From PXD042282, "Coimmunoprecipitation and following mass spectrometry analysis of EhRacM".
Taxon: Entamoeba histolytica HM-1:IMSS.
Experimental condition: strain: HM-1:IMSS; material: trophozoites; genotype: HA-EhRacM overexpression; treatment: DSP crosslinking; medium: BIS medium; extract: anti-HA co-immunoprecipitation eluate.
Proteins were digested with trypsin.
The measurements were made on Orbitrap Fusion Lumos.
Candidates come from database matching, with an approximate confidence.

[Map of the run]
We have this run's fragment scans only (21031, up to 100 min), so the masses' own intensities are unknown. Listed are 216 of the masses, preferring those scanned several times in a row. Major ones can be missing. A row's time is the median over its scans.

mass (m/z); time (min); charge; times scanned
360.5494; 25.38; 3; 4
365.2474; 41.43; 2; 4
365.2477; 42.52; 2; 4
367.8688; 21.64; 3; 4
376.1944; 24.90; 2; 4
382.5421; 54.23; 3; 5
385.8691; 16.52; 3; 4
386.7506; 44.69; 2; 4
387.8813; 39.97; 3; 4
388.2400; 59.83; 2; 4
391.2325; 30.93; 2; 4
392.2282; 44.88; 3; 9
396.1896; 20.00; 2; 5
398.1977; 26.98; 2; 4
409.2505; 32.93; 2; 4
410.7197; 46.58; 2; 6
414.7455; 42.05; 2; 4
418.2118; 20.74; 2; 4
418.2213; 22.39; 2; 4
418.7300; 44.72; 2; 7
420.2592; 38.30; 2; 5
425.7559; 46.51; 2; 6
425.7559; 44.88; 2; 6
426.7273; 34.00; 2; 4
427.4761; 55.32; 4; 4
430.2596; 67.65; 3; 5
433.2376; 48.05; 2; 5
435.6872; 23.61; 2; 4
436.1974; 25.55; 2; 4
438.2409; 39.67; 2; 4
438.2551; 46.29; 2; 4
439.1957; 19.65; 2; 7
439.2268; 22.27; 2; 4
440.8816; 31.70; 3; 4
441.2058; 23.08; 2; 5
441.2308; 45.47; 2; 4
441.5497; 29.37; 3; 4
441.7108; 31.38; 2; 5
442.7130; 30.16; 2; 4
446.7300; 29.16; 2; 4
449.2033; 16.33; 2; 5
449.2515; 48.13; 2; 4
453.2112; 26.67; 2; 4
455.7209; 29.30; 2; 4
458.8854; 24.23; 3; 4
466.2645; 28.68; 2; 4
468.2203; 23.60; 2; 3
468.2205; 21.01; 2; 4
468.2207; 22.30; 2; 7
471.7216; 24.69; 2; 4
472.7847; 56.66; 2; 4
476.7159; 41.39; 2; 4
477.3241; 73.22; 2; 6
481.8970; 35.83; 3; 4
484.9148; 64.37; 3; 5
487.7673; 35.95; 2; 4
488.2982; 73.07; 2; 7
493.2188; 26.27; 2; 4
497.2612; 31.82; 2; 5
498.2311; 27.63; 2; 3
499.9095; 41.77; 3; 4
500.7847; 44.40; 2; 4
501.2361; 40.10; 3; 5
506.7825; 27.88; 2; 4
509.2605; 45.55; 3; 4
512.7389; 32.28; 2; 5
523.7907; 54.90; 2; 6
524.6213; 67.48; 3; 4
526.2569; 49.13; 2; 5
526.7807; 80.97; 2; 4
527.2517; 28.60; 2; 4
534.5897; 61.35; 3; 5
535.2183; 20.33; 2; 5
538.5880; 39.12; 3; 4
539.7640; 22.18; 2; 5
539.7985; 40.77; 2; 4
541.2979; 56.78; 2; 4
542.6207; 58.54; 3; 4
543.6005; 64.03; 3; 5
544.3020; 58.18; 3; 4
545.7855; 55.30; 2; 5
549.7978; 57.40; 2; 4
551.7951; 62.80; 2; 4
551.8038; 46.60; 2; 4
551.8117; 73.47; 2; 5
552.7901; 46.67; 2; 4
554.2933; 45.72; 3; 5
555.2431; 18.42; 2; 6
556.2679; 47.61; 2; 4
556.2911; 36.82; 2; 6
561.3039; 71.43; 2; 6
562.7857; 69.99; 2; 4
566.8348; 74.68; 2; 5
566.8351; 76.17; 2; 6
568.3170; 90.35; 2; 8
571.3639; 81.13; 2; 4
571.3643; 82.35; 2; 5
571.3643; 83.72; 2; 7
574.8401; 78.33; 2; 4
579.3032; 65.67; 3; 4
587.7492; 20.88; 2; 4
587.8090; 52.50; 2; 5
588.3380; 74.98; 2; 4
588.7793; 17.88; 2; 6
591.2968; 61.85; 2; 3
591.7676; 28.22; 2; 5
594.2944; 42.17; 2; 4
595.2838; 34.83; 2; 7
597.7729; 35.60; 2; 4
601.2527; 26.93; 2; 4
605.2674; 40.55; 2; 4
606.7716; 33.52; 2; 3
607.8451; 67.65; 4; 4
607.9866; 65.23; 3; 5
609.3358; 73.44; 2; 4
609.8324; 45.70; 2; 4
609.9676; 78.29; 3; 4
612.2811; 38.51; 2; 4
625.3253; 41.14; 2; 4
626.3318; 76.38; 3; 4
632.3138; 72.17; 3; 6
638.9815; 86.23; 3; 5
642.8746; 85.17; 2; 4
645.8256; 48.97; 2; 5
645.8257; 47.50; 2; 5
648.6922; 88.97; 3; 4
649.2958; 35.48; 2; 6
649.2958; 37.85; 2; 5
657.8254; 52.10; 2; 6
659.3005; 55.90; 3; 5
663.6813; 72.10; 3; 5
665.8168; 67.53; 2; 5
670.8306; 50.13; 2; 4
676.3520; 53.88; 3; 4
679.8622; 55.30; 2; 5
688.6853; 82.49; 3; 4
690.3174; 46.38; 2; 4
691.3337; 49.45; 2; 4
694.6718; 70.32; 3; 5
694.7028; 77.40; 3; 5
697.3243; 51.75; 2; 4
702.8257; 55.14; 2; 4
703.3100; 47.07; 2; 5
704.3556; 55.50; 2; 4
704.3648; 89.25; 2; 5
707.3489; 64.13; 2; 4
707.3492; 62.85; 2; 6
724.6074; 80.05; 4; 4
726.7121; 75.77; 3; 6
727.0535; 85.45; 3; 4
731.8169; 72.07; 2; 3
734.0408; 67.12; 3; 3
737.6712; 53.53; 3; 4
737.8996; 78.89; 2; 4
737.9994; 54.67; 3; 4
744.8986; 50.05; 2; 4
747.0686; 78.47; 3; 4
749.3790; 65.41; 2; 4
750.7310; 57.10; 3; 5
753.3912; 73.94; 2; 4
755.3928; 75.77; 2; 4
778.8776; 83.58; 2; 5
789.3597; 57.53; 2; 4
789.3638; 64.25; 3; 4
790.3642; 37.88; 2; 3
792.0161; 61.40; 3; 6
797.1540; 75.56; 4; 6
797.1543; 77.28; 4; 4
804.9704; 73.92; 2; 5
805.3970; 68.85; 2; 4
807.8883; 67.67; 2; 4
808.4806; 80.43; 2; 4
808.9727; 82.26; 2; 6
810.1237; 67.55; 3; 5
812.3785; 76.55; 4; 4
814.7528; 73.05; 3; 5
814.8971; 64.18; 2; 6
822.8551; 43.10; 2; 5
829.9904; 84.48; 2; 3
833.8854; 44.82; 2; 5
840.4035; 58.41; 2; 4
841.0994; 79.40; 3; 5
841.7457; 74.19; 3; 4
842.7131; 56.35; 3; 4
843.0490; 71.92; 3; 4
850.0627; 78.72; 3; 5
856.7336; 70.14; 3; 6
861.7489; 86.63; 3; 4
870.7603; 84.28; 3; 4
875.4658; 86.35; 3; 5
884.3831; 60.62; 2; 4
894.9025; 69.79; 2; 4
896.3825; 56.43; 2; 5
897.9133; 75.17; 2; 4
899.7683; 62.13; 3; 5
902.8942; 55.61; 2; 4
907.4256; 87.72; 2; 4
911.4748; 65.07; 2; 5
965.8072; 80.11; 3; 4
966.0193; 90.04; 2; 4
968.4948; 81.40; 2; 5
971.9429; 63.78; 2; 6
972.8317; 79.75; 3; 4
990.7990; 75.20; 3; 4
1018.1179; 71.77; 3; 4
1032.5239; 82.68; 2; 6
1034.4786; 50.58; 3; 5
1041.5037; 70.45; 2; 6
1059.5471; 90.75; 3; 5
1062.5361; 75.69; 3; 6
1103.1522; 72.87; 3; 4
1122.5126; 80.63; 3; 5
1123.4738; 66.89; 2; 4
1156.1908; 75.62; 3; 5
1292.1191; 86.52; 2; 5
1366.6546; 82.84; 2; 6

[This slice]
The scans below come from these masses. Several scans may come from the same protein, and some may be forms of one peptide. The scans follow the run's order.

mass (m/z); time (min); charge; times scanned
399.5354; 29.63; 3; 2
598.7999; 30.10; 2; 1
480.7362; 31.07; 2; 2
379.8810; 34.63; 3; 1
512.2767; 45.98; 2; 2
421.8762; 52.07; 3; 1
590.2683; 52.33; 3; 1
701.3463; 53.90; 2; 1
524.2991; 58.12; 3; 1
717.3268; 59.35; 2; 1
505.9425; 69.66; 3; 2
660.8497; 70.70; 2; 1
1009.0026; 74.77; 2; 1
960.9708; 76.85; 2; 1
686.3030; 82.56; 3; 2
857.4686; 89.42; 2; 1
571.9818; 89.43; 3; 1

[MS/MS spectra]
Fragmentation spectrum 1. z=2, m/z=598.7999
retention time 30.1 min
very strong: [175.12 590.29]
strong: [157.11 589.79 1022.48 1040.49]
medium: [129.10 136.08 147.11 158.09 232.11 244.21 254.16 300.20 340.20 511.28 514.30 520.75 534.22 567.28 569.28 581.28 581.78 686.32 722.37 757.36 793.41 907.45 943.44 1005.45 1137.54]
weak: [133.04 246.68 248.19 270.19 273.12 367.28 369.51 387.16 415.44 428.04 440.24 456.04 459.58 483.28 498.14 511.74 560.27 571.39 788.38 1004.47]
Sequences that fit:
* RPWAPNANDR, high
Protein: Amoebiasin-1 (ICP1, Q6KCA4)
Peak annotations: 157.11 [y1-H2O], 158.09 [y1-NH3], 175.12 [y1], 254.16 [b2], 273.12 [y2-NH3], 387.16 [y3-NH3], 440.24 [b3], 483.28 [a4], 511.28 [b4], 511.74 [b9++], 520.75 [y9++], 589.79 [parent-H2O++], 590.29 [parent-NH3++], 686.32 [y6], 722.37 [b6], 757.36 [y7], 793.41 [b7], 907.45 [b8], 943.44 [y8], 1004.47 [b9-H2O], 1005.45 [b9-NH3], 1022.48 [b9], 1040.49 [y9]

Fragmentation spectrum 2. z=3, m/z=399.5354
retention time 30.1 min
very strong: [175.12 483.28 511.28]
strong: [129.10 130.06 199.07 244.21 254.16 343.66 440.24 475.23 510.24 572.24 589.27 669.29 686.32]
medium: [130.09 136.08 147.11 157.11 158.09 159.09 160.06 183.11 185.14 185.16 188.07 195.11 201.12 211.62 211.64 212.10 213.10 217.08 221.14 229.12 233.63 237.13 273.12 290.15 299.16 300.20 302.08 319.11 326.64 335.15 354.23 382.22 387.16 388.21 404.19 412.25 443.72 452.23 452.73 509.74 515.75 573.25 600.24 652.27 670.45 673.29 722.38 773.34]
The same neutral mass as scan 1, in a different charge state and at about the same time. Shared peaks include that scan's b2, b3, b4, b6, y1 and y6.
Sequences that fit:
* RPWAPNANDR, high
Protein: Amoebiasin-1 (ICP1, Q6KCA4)
Peak annotations: 157.11 [y1-H2O], 158.09 [y1-NH3], 159.09 [imm(W)], 175.12 [y1], 211.62 [b3-H2O++], 212.10 [int. PN], 237.13 [b2-NH3], 254.16 [b2], 273.12 [y2-NH3], 290.15 [y2], 335.15 [y6-NH3++], 343.66 [y6++], 387.16 [y3-NH3], 388.21 [b7-H2O++], 404.19 [y3], 412.25 [a3], 440.24 [b3], 452.23 [int. PWAP], 475.23 [y4], 483.28 [a4], 511.28 [b4], 572.24 [y5-NH3], 589.27 [y5], 669.29 [y6-NH3], 686.32 [y6], 722.38 [b6]

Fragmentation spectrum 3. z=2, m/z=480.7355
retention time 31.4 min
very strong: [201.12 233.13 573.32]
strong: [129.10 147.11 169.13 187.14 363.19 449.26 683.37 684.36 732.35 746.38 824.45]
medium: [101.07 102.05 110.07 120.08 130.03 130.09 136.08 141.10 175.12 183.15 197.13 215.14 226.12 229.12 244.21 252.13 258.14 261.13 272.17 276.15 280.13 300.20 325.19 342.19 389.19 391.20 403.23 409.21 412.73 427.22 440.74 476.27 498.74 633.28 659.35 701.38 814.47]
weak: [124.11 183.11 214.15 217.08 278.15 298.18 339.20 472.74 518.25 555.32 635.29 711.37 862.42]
Sequences that fit:
* DIVDDANAK, high
Protein: Signal recognition particle subunit SRP68 (EHI_146790, C4MB34)
Peak annotations: 129.10 [y1-H2O], 130.09 [y1-NH3], 147.11 [y1], 201.12 [a2], 229.12 [b2], 403.23 [y4], 518.25 [y5], 633.28 [y6], 732.35 [y7]
Likely interfering peptide: M[+15.9949]IQPISEK (2+), giving 261.13 [b2], 276.15 [y2], 363.19 [y3], 389.19 [b3], 476.27 [y4], 573.32 [y5], 701.38 [y6], 814.47 [y7]

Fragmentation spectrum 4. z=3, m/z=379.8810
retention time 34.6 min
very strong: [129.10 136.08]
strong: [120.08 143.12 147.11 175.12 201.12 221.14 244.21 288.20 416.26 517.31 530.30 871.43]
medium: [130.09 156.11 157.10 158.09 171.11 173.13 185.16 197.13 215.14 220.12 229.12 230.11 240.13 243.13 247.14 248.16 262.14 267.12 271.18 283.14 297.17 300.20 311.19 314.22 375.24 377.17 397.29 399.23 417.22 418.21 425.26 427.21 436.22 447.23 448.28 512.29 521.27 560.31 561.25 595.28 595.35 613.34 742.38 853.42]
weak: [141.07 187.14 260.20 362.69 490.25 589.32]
Sequences that fit:
* LKESYTQLR, medium
Protein: Signal recognition particle subunit SRP68 (EHI_146790, C4MB34), if the peptide is right
Peak annotations: 136.08 [imm(Y)], 158.09 [y1-NH3], 175.12 [y1], 271.18 [y2-NH3], 288.20 [y2], 399.23 [y3-NH3], 416.26 [y3], 517.31 [y4]
Likely interfering peptide: VGIEETSHIR (3+), giving 157.10 [b2], 425.26 [y3], 512.29 [y4], 613.34 [y5], 742.38 [y6], 871.43 [y7]

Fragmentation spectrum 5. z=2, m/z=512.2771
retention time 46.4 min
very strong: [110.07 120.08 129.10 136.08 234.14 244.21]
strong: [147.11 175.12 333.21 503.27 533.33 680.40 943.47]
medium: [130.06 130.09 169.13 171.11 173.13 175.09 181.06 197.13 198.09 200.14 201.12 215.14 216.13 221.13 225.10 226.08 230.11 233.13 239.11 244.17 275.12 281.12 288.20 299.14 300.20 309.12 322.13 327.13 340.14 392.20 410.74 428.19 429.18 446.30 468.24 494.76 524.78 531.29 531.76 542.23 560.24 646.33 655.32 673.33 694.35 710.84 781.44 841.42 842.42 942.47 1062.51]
Sequences that fit:
* QNTFSIVSK, high
Protein: Actin binding protein, putative (EHI_103450, C4LVI9)
Peak annotations: 120.08 [imm(F)], 129.10 [y1-H2O], 130.09 [y1-NH3], 147.11 [y1], 215.14 [y4-NH3++], 216.13 [y2-H2O], 225.10 [b2-H2O], 226.08 [b2-NH3], 234.14 [y2], 327.13 [b3-NH3], 333.21 [y3], 446.30 [y4], 503.27 [parent-H2O++], 533.33 [y5], 560.24 [b5-H2O], 673.33 [b6-H2O], 680.40 [y6], 781.44 [y7]

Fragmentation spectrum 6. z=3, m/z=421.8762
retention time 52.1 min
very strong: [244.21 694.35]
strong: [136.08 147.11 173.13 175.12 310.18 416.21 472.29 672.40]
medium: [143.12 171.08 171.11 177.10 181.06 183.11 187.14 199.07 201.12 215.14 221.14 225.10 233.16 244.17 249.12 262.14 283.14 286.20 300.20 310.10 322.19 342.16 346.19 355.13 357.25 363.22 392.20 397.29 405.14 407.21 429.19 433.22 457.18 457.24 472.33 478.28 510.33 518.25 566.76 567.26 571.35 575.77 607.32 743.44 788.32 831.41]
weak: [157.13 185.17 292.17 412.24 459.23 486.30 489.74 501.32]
Sequences that fit:
* LDGFHSEGVFR, high
Protein: RhoGAP domain containing protein (EHI_172130, C4MAE1)
Peak annotations: 175.12 [y1], 201.12 [a2], 322.19 [y2], 342.16 [int. GFH], 407.21 [y7-H2O++], 416.21 [y7++], 429.19 [int. GFHS], 457.18 [int. DGFH], 478.28 [y4], 489.74 [y8++], 518.25 [y9++], 566.76 [y10-H2O++], 567.26 [y10-H2O++ isotope], 575.77 [y10++], 607.32 [y5], 694.35 [y6], 831.41 [y7]

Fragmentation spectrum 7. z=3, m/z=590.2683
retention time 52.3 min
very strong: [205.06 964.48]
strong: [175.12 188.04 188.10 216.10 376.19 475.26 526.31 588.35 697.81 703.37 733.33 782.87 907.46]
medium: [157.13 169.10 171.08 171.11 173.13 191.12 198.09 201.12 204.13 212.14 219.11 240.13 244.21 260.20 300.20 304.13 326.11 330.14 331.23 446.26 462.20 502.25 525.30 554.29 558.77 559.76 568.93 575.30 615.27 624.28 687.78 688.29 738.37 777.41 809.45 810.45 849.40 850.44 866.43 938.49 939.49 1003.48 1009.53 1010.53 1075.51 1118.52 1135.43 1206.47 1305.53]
Sequences that fit:
* GM[+15.9949]VAFEDHQYEDALK, high
Protein: Signal recognition particle subunit SRP68 (EHI_146790, C4MB34)
Peak annotations: 205.06 [b2], 240.13 [b3-CH4SO], 260.20 [y2], 304.13 [b3], 331.23 [y3], 446.26 [y4], 502.25 [y8++], 559.76 [y9++], 568.93 [parent-CH4SO+++], 575.30 [y5], 615.27 [y10-H2O++], 624.28 [y10++], 697.81 [y11++], 733.33 [y12++], 738.37 [y6], 782.87 [y13++], 849.40 [y7-NH3], 866.43 [y7], 1003.48 [y8]
Likely interfering peptide: NTGGFDLVGSGR (2+), giving 175.12 [y1], 216.10 [b2], 330.14 [b4], 376.19 [y4], 475.26 [y5], 588.35 [y6], 703.37 [y7], 850.44 [y8], 907.46 [y9], 964.48 [y10]

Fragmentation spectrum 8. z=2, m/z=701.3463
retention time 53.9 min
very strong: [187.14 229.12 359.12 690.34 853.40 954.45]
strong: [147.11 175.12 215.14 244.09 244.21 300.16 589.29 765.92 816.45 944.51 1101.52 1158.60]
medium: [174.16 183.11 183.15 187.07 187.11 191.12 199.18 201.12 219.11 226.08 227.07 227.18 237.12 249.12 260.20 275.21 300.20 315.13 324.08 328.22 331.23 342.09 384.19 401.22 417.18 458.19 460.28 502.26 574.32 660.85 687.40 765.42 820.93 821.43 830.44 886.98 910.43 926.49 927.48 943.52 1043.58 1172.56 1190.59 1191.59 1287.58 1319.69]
Sequences that fit:
* DQDVQELNEALK, high
Protein: Pescadillo homolog (EHI_009860, C4M0Q1)
Peak annotations: 147.11 [y1], 226.08 [b2-H2O], 227.07 [b2-NH3], 244.09 [b2], 260.20 [y2], 315.13 [int. NEA], 331.23 [y3], 342.09 [b3-NH3], 359.12 [b3], 458.19 [b4], 460.28 [y4], 574.32 [y5], 687.40 [y6], 816.45 [y7], 926.49 [y8-H2O], 927.48 [y8-NH3], 944.51 [y8], 1043.58 [y9], 1158.60 [y10]

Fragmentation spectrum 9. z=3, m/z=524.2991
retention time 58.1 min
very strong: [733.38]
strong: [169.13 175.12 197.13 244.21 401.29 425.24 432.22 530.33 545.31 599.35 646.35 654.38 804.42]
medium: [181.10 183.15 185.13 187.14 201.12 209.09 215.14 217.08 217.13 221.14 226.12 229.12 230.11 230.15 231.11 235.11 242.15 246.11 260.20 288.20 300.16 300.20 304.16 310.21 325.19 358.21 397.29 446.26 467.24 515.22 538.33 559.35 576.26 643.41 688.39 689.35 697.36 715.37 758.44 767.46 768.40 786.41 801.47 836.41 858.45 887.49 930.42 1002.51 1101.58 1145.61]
Sequences that fit:
* TKPVIDLASTIQER, high
Protein: Pescadillo homolog (EHI_009860, C4M0Q1)
Peak annotations: 175.12 [y1], 230.15 [b2], 300.16 [int. DLA], 304.16 [y2], 310.21 [int. PVI], 425.24 [int. PVID], 432.22 [y3], 538.33 [int. PVIDL], 545.31 [y4], 646.35 [y5], 654.38 [b6], 715.37 [y6-H2O], 733.38 [y6], 767.46 [b7], 786.41 [y7-H2O], 804.42 [y7], 1145.61 [y10]
Likely interfering peptide: TQNKVDEDLELLR (3+), giving 230.11 [b2], 288.20 [y2], 401.29 [y3], 530.33 [y4], 643.41 [y5], 758.44 [y6], 887.49 [y7], 930.42 [b8], 1002.51 [y8], 1101.58 [y9]

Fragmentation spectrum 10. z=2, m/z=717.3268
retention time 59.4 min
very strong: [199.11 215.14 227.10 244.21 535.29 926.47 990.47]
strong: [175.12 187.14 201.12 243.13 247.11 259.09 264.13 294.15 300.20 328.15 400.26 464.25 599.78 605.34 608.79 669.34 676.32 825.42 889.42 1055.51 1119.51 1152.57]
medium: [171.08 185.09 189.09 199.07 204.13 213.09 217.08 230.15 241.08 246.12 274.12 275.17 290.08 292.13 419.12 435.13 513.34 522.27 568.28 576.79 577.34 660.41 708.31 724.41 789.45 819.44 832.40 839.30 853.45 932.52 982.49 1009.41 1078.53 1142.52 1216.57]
Sequences that fit:
* QYC[+57.0215]EEFIGLM[+15.9949]K, high
Protein: Signal recognition particle subunit SRP68 (EHI_146790, C4MB34)
Peak annotations: 230.15 [y2-CH4SO], 264.13 [a2], 274.12 [b2-H2O], 292.13 [b2], 294.15 [y2], 400.26 [y4-CH4SO], 435.13 [b3-NH3], 464.25 [y4], 513.34 [y5-CH4SO], 577.34 [y5], 660.41 [y6-CH4SO], 724.41 [y6], 789.45 [y7-CH4SO], 839.30 [b6-H2O], 853.45 [y7], 982.49 [y8], 1009.41 [b8-H2O], 1078.53 [y9-CH4SO], 1142.52 [y9]
Likely interfering peptide: TDPETGYFSLM[+15.9949]R (2+), giving 175.12 [y1], 217.08 [b2], 522.27 [y4], 669.34 [y5], 832.40 [y6], 889.42 [y7], 990.47 [y8], 1119.51 [y9], 1216.57 [y10]

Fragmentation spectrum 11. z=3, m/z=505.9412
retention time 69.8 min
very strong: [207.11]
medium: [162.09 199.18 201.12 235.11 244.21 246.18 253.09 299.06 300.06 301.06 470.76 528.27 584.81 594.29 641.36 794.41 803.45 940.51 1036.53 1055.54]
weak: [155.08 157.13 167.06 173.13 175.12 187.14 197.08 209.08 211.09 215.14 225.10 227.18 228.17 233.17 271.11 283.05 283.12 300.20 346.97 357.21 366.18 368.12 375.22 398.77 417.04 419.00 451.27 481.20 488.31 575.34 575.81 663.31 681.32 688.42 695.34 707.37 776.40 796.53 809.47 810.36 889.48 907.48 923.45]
Sequences that fit:
* SFLLDHDLSLEVK, high
Protein: Actin binding protein, putative (EHI_103450, C4LVI9)
Peak annotations: 173.13 [int. LS-CO], 199.18 [int. LL-CO], 201.12 [int. LS], 207.11 [a2], 225.10 [int. DH-CO], 227.18 [int. LL], 228.17 [y2-H2O], 235.11 [b2], 246.18 [y2], 253.09 [int. DH], 357.21 [y3-H2O], 366.18 [int. LDH], 368.12 [int. DHD], 375.22 [y3], 470.76 [y8++], 481.20 [int. LDHD], 488.31 [y4], 528.27 [y9++], 575.34 [y5], 575.81 [y10-H2O++], 584.81 [y10++], 641.36 [y11++], 688.42 [y6], 803.45 [y7], 940.51 [y8], 1055.54 [y9]

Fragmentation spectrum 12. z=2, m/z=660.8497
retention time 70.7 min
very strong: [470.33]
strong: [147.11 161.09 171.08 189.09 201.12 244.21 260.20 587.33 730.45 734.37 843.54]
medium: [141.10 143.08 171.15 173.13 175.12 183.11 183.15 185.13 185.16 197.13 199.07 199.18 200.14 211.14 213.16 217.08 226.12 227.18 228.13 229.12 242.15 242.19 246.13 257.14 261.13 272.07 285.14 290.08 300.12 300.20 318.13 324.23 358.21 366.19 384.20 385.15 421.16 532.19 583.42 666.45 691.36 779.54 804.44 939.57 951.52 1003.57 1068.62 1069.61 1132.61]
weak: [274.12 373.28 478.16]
Sequences that fit:
* TSEC[+57.0215]LM[+15.9949]IPLLK, high
Protein: Signal recognition particle subunit SRP68 (EHI_146790, C4MB34)
Peak annotations: 147.11 [y1], 161.09 [a2], 171.08 [b2-H2O], 183.15 [int. IP-CO], 189.09 [b2], 199.07 [int. SE-H2O], 199.18 [int. LL-CO], 211.14 [int. IP], 217.08 [int. SE], 227.18 [int. LL], 242.19 [y2-H2O], 246.13 [int. C[+57.0215]L-CO], 260.20 [y2], 261.13 [int. LM[+15.9949]], 272.07 [int. EC[+57.0215]-H2O], 274.12 [int. C[+57.0215]L], 290.08 [int. EC[+57.0215]], 300.12 [b3-H2O], 318.13 [b3], 324.23 [int. IPL], 373.28 [y3], 421.16 [int. C[+57.0215]LM[+15.9949]], 470.33 [y4], 478.16 [b4], 583.42 [y5], 666.45 [y6-CH4SO], 730.45 [y6], 779.54 [y7-CH4SO], 843.54 [y7], 939.57 [y8-CH4SO], 1003.57 [y8], 1132.61 [y9]

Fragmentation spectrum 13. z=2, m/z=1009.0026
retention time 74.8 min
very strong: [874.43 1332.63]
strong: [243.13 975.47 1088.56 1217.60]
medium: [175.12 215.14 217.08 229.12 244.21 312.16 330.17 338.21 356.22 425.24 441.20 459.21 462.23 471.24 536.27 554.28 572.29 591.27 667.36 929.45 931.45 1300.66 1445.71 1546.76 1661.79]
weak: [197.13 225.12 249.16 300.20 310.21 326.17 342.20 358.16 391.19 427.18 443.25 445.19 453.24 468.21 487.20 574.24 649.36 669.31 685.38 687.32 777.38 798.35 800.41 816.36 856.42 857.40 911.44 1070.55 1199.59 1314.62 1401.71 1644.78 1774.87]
Sequences that fit:
* ELIDTIDELTPSVEASER, high
Protein: Signal recognition particle subunit SRP68 (EHI_146790, C4MB34)
Peak annotations: 175.12 [y1], 215.14 [a2], 217.08 [int. DT], 225.12 [b2-H2O], 229.12 [int. ID], 243.13 [b2], 312.16 [int. IDT-H2O], 330.17 [int. IDT], 338.21 [b3-H2O], 342.20 [int. LID], 356.22 [b3], 358.16 [int. IDE], 391.19 [y3], 443.25 [a4], 445.19 [int. DTID], 453.24 [b4-H2O], 459.21 [int. TIDE], 462.23 [y4], 471.24 [b4], 536.27 [y10-NH3++], 554.28 [b5-H2O], 572.29 [b5], 591.27 [y5], 667.36 [b6-H2O], 685.38 [b6], 777.38 [y7], 800.41 [b7], 856.42 [y8-H2O], 857.40 [y8-NH3], 874.43 [y8], 911.44 [b8-H2O], 929.45 [b8], 975.47 [y9], 1070.55 [y10-H2O], 1088.56 [y10], 1199.59 [y11-H2O], 1217.60 [y11], 1314.62 [y12-H2O], 1332.63 [y12], 1445.71 [y13], 1546.76 [y14], 1661.79 [y15], 1774.87 [y16]

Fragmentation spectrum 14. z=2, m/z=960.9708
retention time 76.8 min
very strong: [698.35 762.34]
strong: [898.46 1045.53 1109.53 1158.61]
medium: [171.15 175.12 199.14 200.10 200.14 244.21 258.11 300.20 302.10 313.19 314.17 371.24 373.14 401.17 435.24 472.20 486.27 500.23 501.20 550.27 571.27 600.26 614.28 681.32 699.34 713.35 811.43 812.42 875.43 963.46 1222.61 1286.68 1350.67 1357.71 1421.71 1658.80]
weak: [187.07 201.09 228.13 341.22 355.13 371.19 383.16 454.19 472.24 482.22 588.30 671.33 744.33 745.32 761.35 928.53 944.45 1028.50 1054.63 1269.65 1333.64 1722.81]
Sequences that fit:
* VVDGEAQLFSIPDDLM[+15.9949]R, high
Protein: Signal recognition particle subunit SRP68 (EHI_146790, C4MB34)
Peak annotations: 171.15 [a2], 175.12 [y1], 187.07 [int. GE], 199.14 [b2], 200.10 [int. AQ], 201.09 [int. EA], 258.11 [int. GEA], 302.10 [int. DGE], 313.19 [int. AQL], 314.17 [b3], 371.19 [b4], 371.24 [y3-CH4SO], 373.14 [int. DGEA], 401.17 [int. VDGE], 435.24 [y3], 472.24 [a5], 482.22 [b5-H2O], 486.27 [y4-CH4SO], 500.23 [b5], 550.27 [y4], 571.27 [b6], 681.32 [b7-H2O], 698.35 [y6-CH4SO], 744.33 [y6-H2O], 745.32 [y6-NH3], 762.34 [y6], 811.43 [y7-CH4SO], 812.42 [b8], 875.43 [y7], 898.46 [y8-CH4SO], 944.45 [y8-H2O], 1028.50 [b10-H2O], 1045.53 [y9-CH4SO], 1109.53 [y9], 1158.61 [y10-CH4SO], 1222.61 [y10], 1286.68 [y11-CH4SO], 1333.64 [y11-NH3], 1350.67 [y11], 1357.71 [y12-CH4SO], 1421.71 [y12], 1658.80 [y15-CH4SO], 1722.81 [y15]

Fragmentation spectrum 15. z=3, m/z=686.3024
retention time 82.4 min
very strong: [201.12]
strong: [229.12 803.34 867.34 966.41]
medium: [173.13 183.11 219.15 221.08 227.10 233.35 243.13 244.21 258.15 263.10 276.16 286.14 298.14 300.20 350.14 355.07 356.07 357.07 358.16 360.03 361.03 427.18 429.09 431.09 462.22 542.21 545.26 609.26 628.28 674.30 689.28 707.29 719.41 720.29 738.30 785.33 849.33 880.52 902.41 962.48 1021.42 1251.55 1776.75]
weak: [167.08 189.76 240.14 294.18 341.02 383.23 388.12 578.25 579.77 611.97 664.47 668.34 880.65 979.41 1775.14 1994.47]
Sequences that fit:
* DLESDFVDGLVEEM[+15.9949]GEEK, high
Protein: Pescadillo homolog (EHI_009860, C4M0Q1)
Peak annotations: 201.12 [a2], 229.12 [b2], 243.13 [int. LE], 258.15 [y2-H2O], 263.10 [int. DF], 276.16 [y2], 286.14 [int. DGL], 350.14 [int. SDF], 358.16 [b3], 427.18 [b4-H2O], 462.22 [y4], 542.21 [b5-H2O], 545.26 [y5-CH4SO], 609.26 [y5], 674.30 [y6-CH4SO], 689.28 [b6-H2O], 707.29 [b6], 720.29 [y6-H2O], 738.30 [y6], 803.34 [y7-CH4SO], 849.33 [y7-H2O], 867.34 [y7], 902.41 [y8-CH4SO], 966.41 [y8]

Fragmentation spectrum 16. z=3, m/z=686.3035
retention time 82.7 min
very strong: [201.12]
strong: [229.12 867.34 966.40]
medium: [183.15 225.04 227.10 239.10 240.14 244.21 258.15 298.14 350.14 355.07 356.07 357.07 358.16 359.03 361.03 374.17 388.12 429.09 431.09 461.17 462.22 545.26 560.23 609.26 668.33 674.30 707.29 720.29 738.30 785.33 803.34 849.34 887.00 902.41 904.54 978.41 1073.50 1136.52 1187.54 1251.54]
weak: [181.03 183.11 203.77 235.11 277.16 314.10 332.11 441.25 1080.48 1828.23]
The same precursor as scan 15 and at about the same time. The peaks in common include scan 15's b2, b3, b6, y4, y5, y6, y7 and y8.
Sequences that fit:
* DLESDFVDGLVEEM[+15.9949]GEEK, high
Protein: Pescadillo homolog (EHI_009860, C4M0Q1)
Peak annotations: 201.12 [a2], 229.12 [b2], 258.15 [y2-H2O], 314.10 [int. ESD-H2O], 332.11 [int. ESD], 350.14 [int. SDF], 358.16 [b3], 462.22 [y4], 545.26 [y5-CH4SO], 560.23 [b5], 609.26 [y5], 674.30 [y6-CH4SO], 707.29 [b6], 720.29 [y6-H2O], 738.30 [y6], 803.34 [y7-CH4SO], 867.34 [y7], 902.41 [y8-CH4SO], 966.40 [y8], 978.41 [b9], 1136.52 [y10], 1187.54 [y11-CH4SO], 1251.54 [y11]

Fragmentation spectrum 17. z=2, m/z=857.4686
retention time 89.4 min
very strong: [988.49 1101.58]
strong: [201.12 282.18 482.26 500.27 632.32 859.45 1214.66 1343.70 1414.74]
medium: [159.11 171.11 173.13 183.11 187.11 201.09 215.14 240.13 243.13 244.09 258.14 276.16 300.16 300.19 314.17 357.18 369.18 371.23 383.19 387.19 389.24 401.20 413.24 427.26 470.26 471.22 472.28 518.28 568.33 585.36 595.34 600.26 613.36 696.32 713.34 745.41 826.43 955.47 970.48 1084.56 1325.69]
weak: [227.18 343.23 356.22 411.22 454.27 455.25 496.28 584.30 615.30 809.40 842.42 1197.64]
Sequences that fit:
* LSVAEIIENINELEK, high
Protein: Signal recognition particle subunit SRP68 (EHI_146790, C4MB34)
Peak annotations: 159.11 [int. SV-CO], 171.11 [int. VA], 173.13 [a2], 183.11 [b2-H2O], 187.11 [int. SV], 201.09 [int. AE], 201.12 [b2], 215.14 [int. EI-CO], 227.18 [int. II], 243.13 [int. EI], 244.09 [int. EN], 258.14 [y2-H2O], 276.16 [y2], 282.18 [b3-H2O], 300.16 [int. VAE], 300.19 [b3], 314.17 [int. AEI], 343.23 [a4], 356.22 [int. EII], 357.18 [int. IEN], 371.23 [b4], 387.19 [int. SVAE], 389.24 [y3], 413.24 [int. VAEI], 427.26 [int. AEII], 470.26 [int. IIEN], 471.22 [int. ENIN], 472.28 [a5], 482.26 [b5-H2O], 500.27 [b5], 518.28 [y4], 585.36 [a6], 595.34 [b6-H2O], 613.36 [b6], 615.30 [y5-NH3], 632.32 [y5], 745.41 [y6], 859.45 [y7], 970.48 [y8-H2O], 988.49 [y8], 1084.56 [y9-NH3], 1101.58 [y9], 1197.64 [y10-NH3], 1214.66 [y10], 1325.69 [b12], 1343.70 [y11], 1414.74 [y12]

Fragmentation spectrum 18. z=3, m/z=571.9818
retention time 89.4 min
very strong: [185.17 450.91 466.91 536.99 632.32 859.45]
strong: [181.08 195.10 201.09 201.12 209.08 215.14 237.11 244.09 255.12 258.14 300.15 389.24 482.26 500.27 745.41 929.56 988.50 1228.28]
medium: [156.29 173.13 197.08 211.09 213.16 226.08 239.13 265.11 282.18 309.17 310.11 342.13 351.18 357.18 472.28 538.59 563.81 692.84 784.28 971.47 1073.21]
The same neutral mass as scan 17, at another charge and at about the same time. Recurring here: that scan's b2, b5, y3, y5, y6, y7 and y8.
Sequences that fit:
* LSVAEIIENINELEK, high
Protein: Signal recognition particle subunit SRP68 (EHI_146790, C4MB34)
Peak annotations: 173.13 [a2], 201.12 [b2], 258.14 [y2-H2O], 282.18 [b3-H2O], 300.15 [int. VAE], 357.18 [int. IEN], 389.24 [y3], 472.28 [a5], 482.26 [b5-H2O], 500.27 [b5], 632.32 [y5], 745.41 [y6], 859.45 [y7], 971.47 [y8-NH3], 988.50 [y8]

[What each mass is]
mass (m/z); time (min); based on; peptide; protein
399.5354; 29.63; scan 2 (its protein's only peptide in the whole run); RPWAPNANDR; ICP1 (rests on one peptide)
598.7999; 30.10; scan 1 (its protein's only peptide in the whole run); RPWAPNANDR; ICP1 (rests on one peptide)
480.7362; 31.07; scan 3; DIVDDANAK; Signal recognition particle subunit SRP68 (C4MB34)
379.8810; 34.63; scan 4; LKESYTQLR (uncertain); Signal recognition particle subunit SRP68 (C4MB34), if the peptide is right
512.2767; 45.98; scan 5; QNTFSIVSK; Actin binding protein, putative (C4LVI9)
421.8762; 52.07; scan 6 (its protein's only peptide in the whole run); LDGFHSEGVFR; RhoGAP domain containing protein (C4MAE1) (rests on one peptide)
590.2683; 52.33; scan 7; GM[+15.9949]VAFEDHQYEDALK; Signal recognition particle subunit SRP68 (C4MB34)
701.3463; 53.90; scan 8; DQDVQELNEALK; Pescadillo homolog (C4M0Q1)
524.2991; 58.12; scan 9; TKPVIDLASTIQER; Pescadillo homolog (C4M0Q1)
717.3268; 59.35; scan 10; QYC[+57.0215]EEFIGLM[+15.9949]K; Signal recognition particle subunit SRP68 (C4MB34)
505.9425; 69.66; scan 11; SFLLDHDLSLEVK; Actin binding protein, putative (C4LVI9)
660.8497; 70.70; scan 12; TSEC[+57.0215]LM[+15.9949]IPLLK; Signal recognition particle subunit SRP68 (C4MB34)
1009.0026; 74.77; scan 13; ELIDTIDELTPSVEASER; Signal recognition particle subunit SRP68 (C4MB34)
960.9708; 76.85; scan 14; VVDGEAQLFSIPDDLM[+15.9949]R; Signal recognition particle subunit SRP68 (C4MB34)
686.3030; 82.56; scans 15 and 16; DLESDFVDGLVEEM[+15.9949]GEEK; Pescadillo homolog (C4M0Q1)
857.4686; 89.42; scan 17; LSVAEIIENINELEK; Signal recognition particle subunit SRP68 (C4MB34)
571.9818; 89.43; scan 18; LSVAEIIENINELEK; Signal recognition particle subunit SRP68 (C4MB34)

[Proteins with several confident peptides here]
- Scans 3, 7, 10, 12, 13, 14, 17 and 18: 7 peptides of Signal recognition particle subunit SRP68 (EHI_146790, C4MB34). These scans cover residues 80-90, 124-134, 153-167, 193-201, 226-242, 299-313 and 386-403 of its 457 residues. Scan 4 may belong here too.
- Scans 5 and 11: 2 peptides of Actin binding protein, putative (EHI_103450, C4LVI9). These scans cover residues 29-41 and 65-73 of its 383 residues.
- Scans 8, 9, 15 and 16: 3 peptides of Pescadillo homolog (EHI_009860, C4M0Q1). These scans cover residues 116-129, 285-296 and 465-482 of its 545 residues.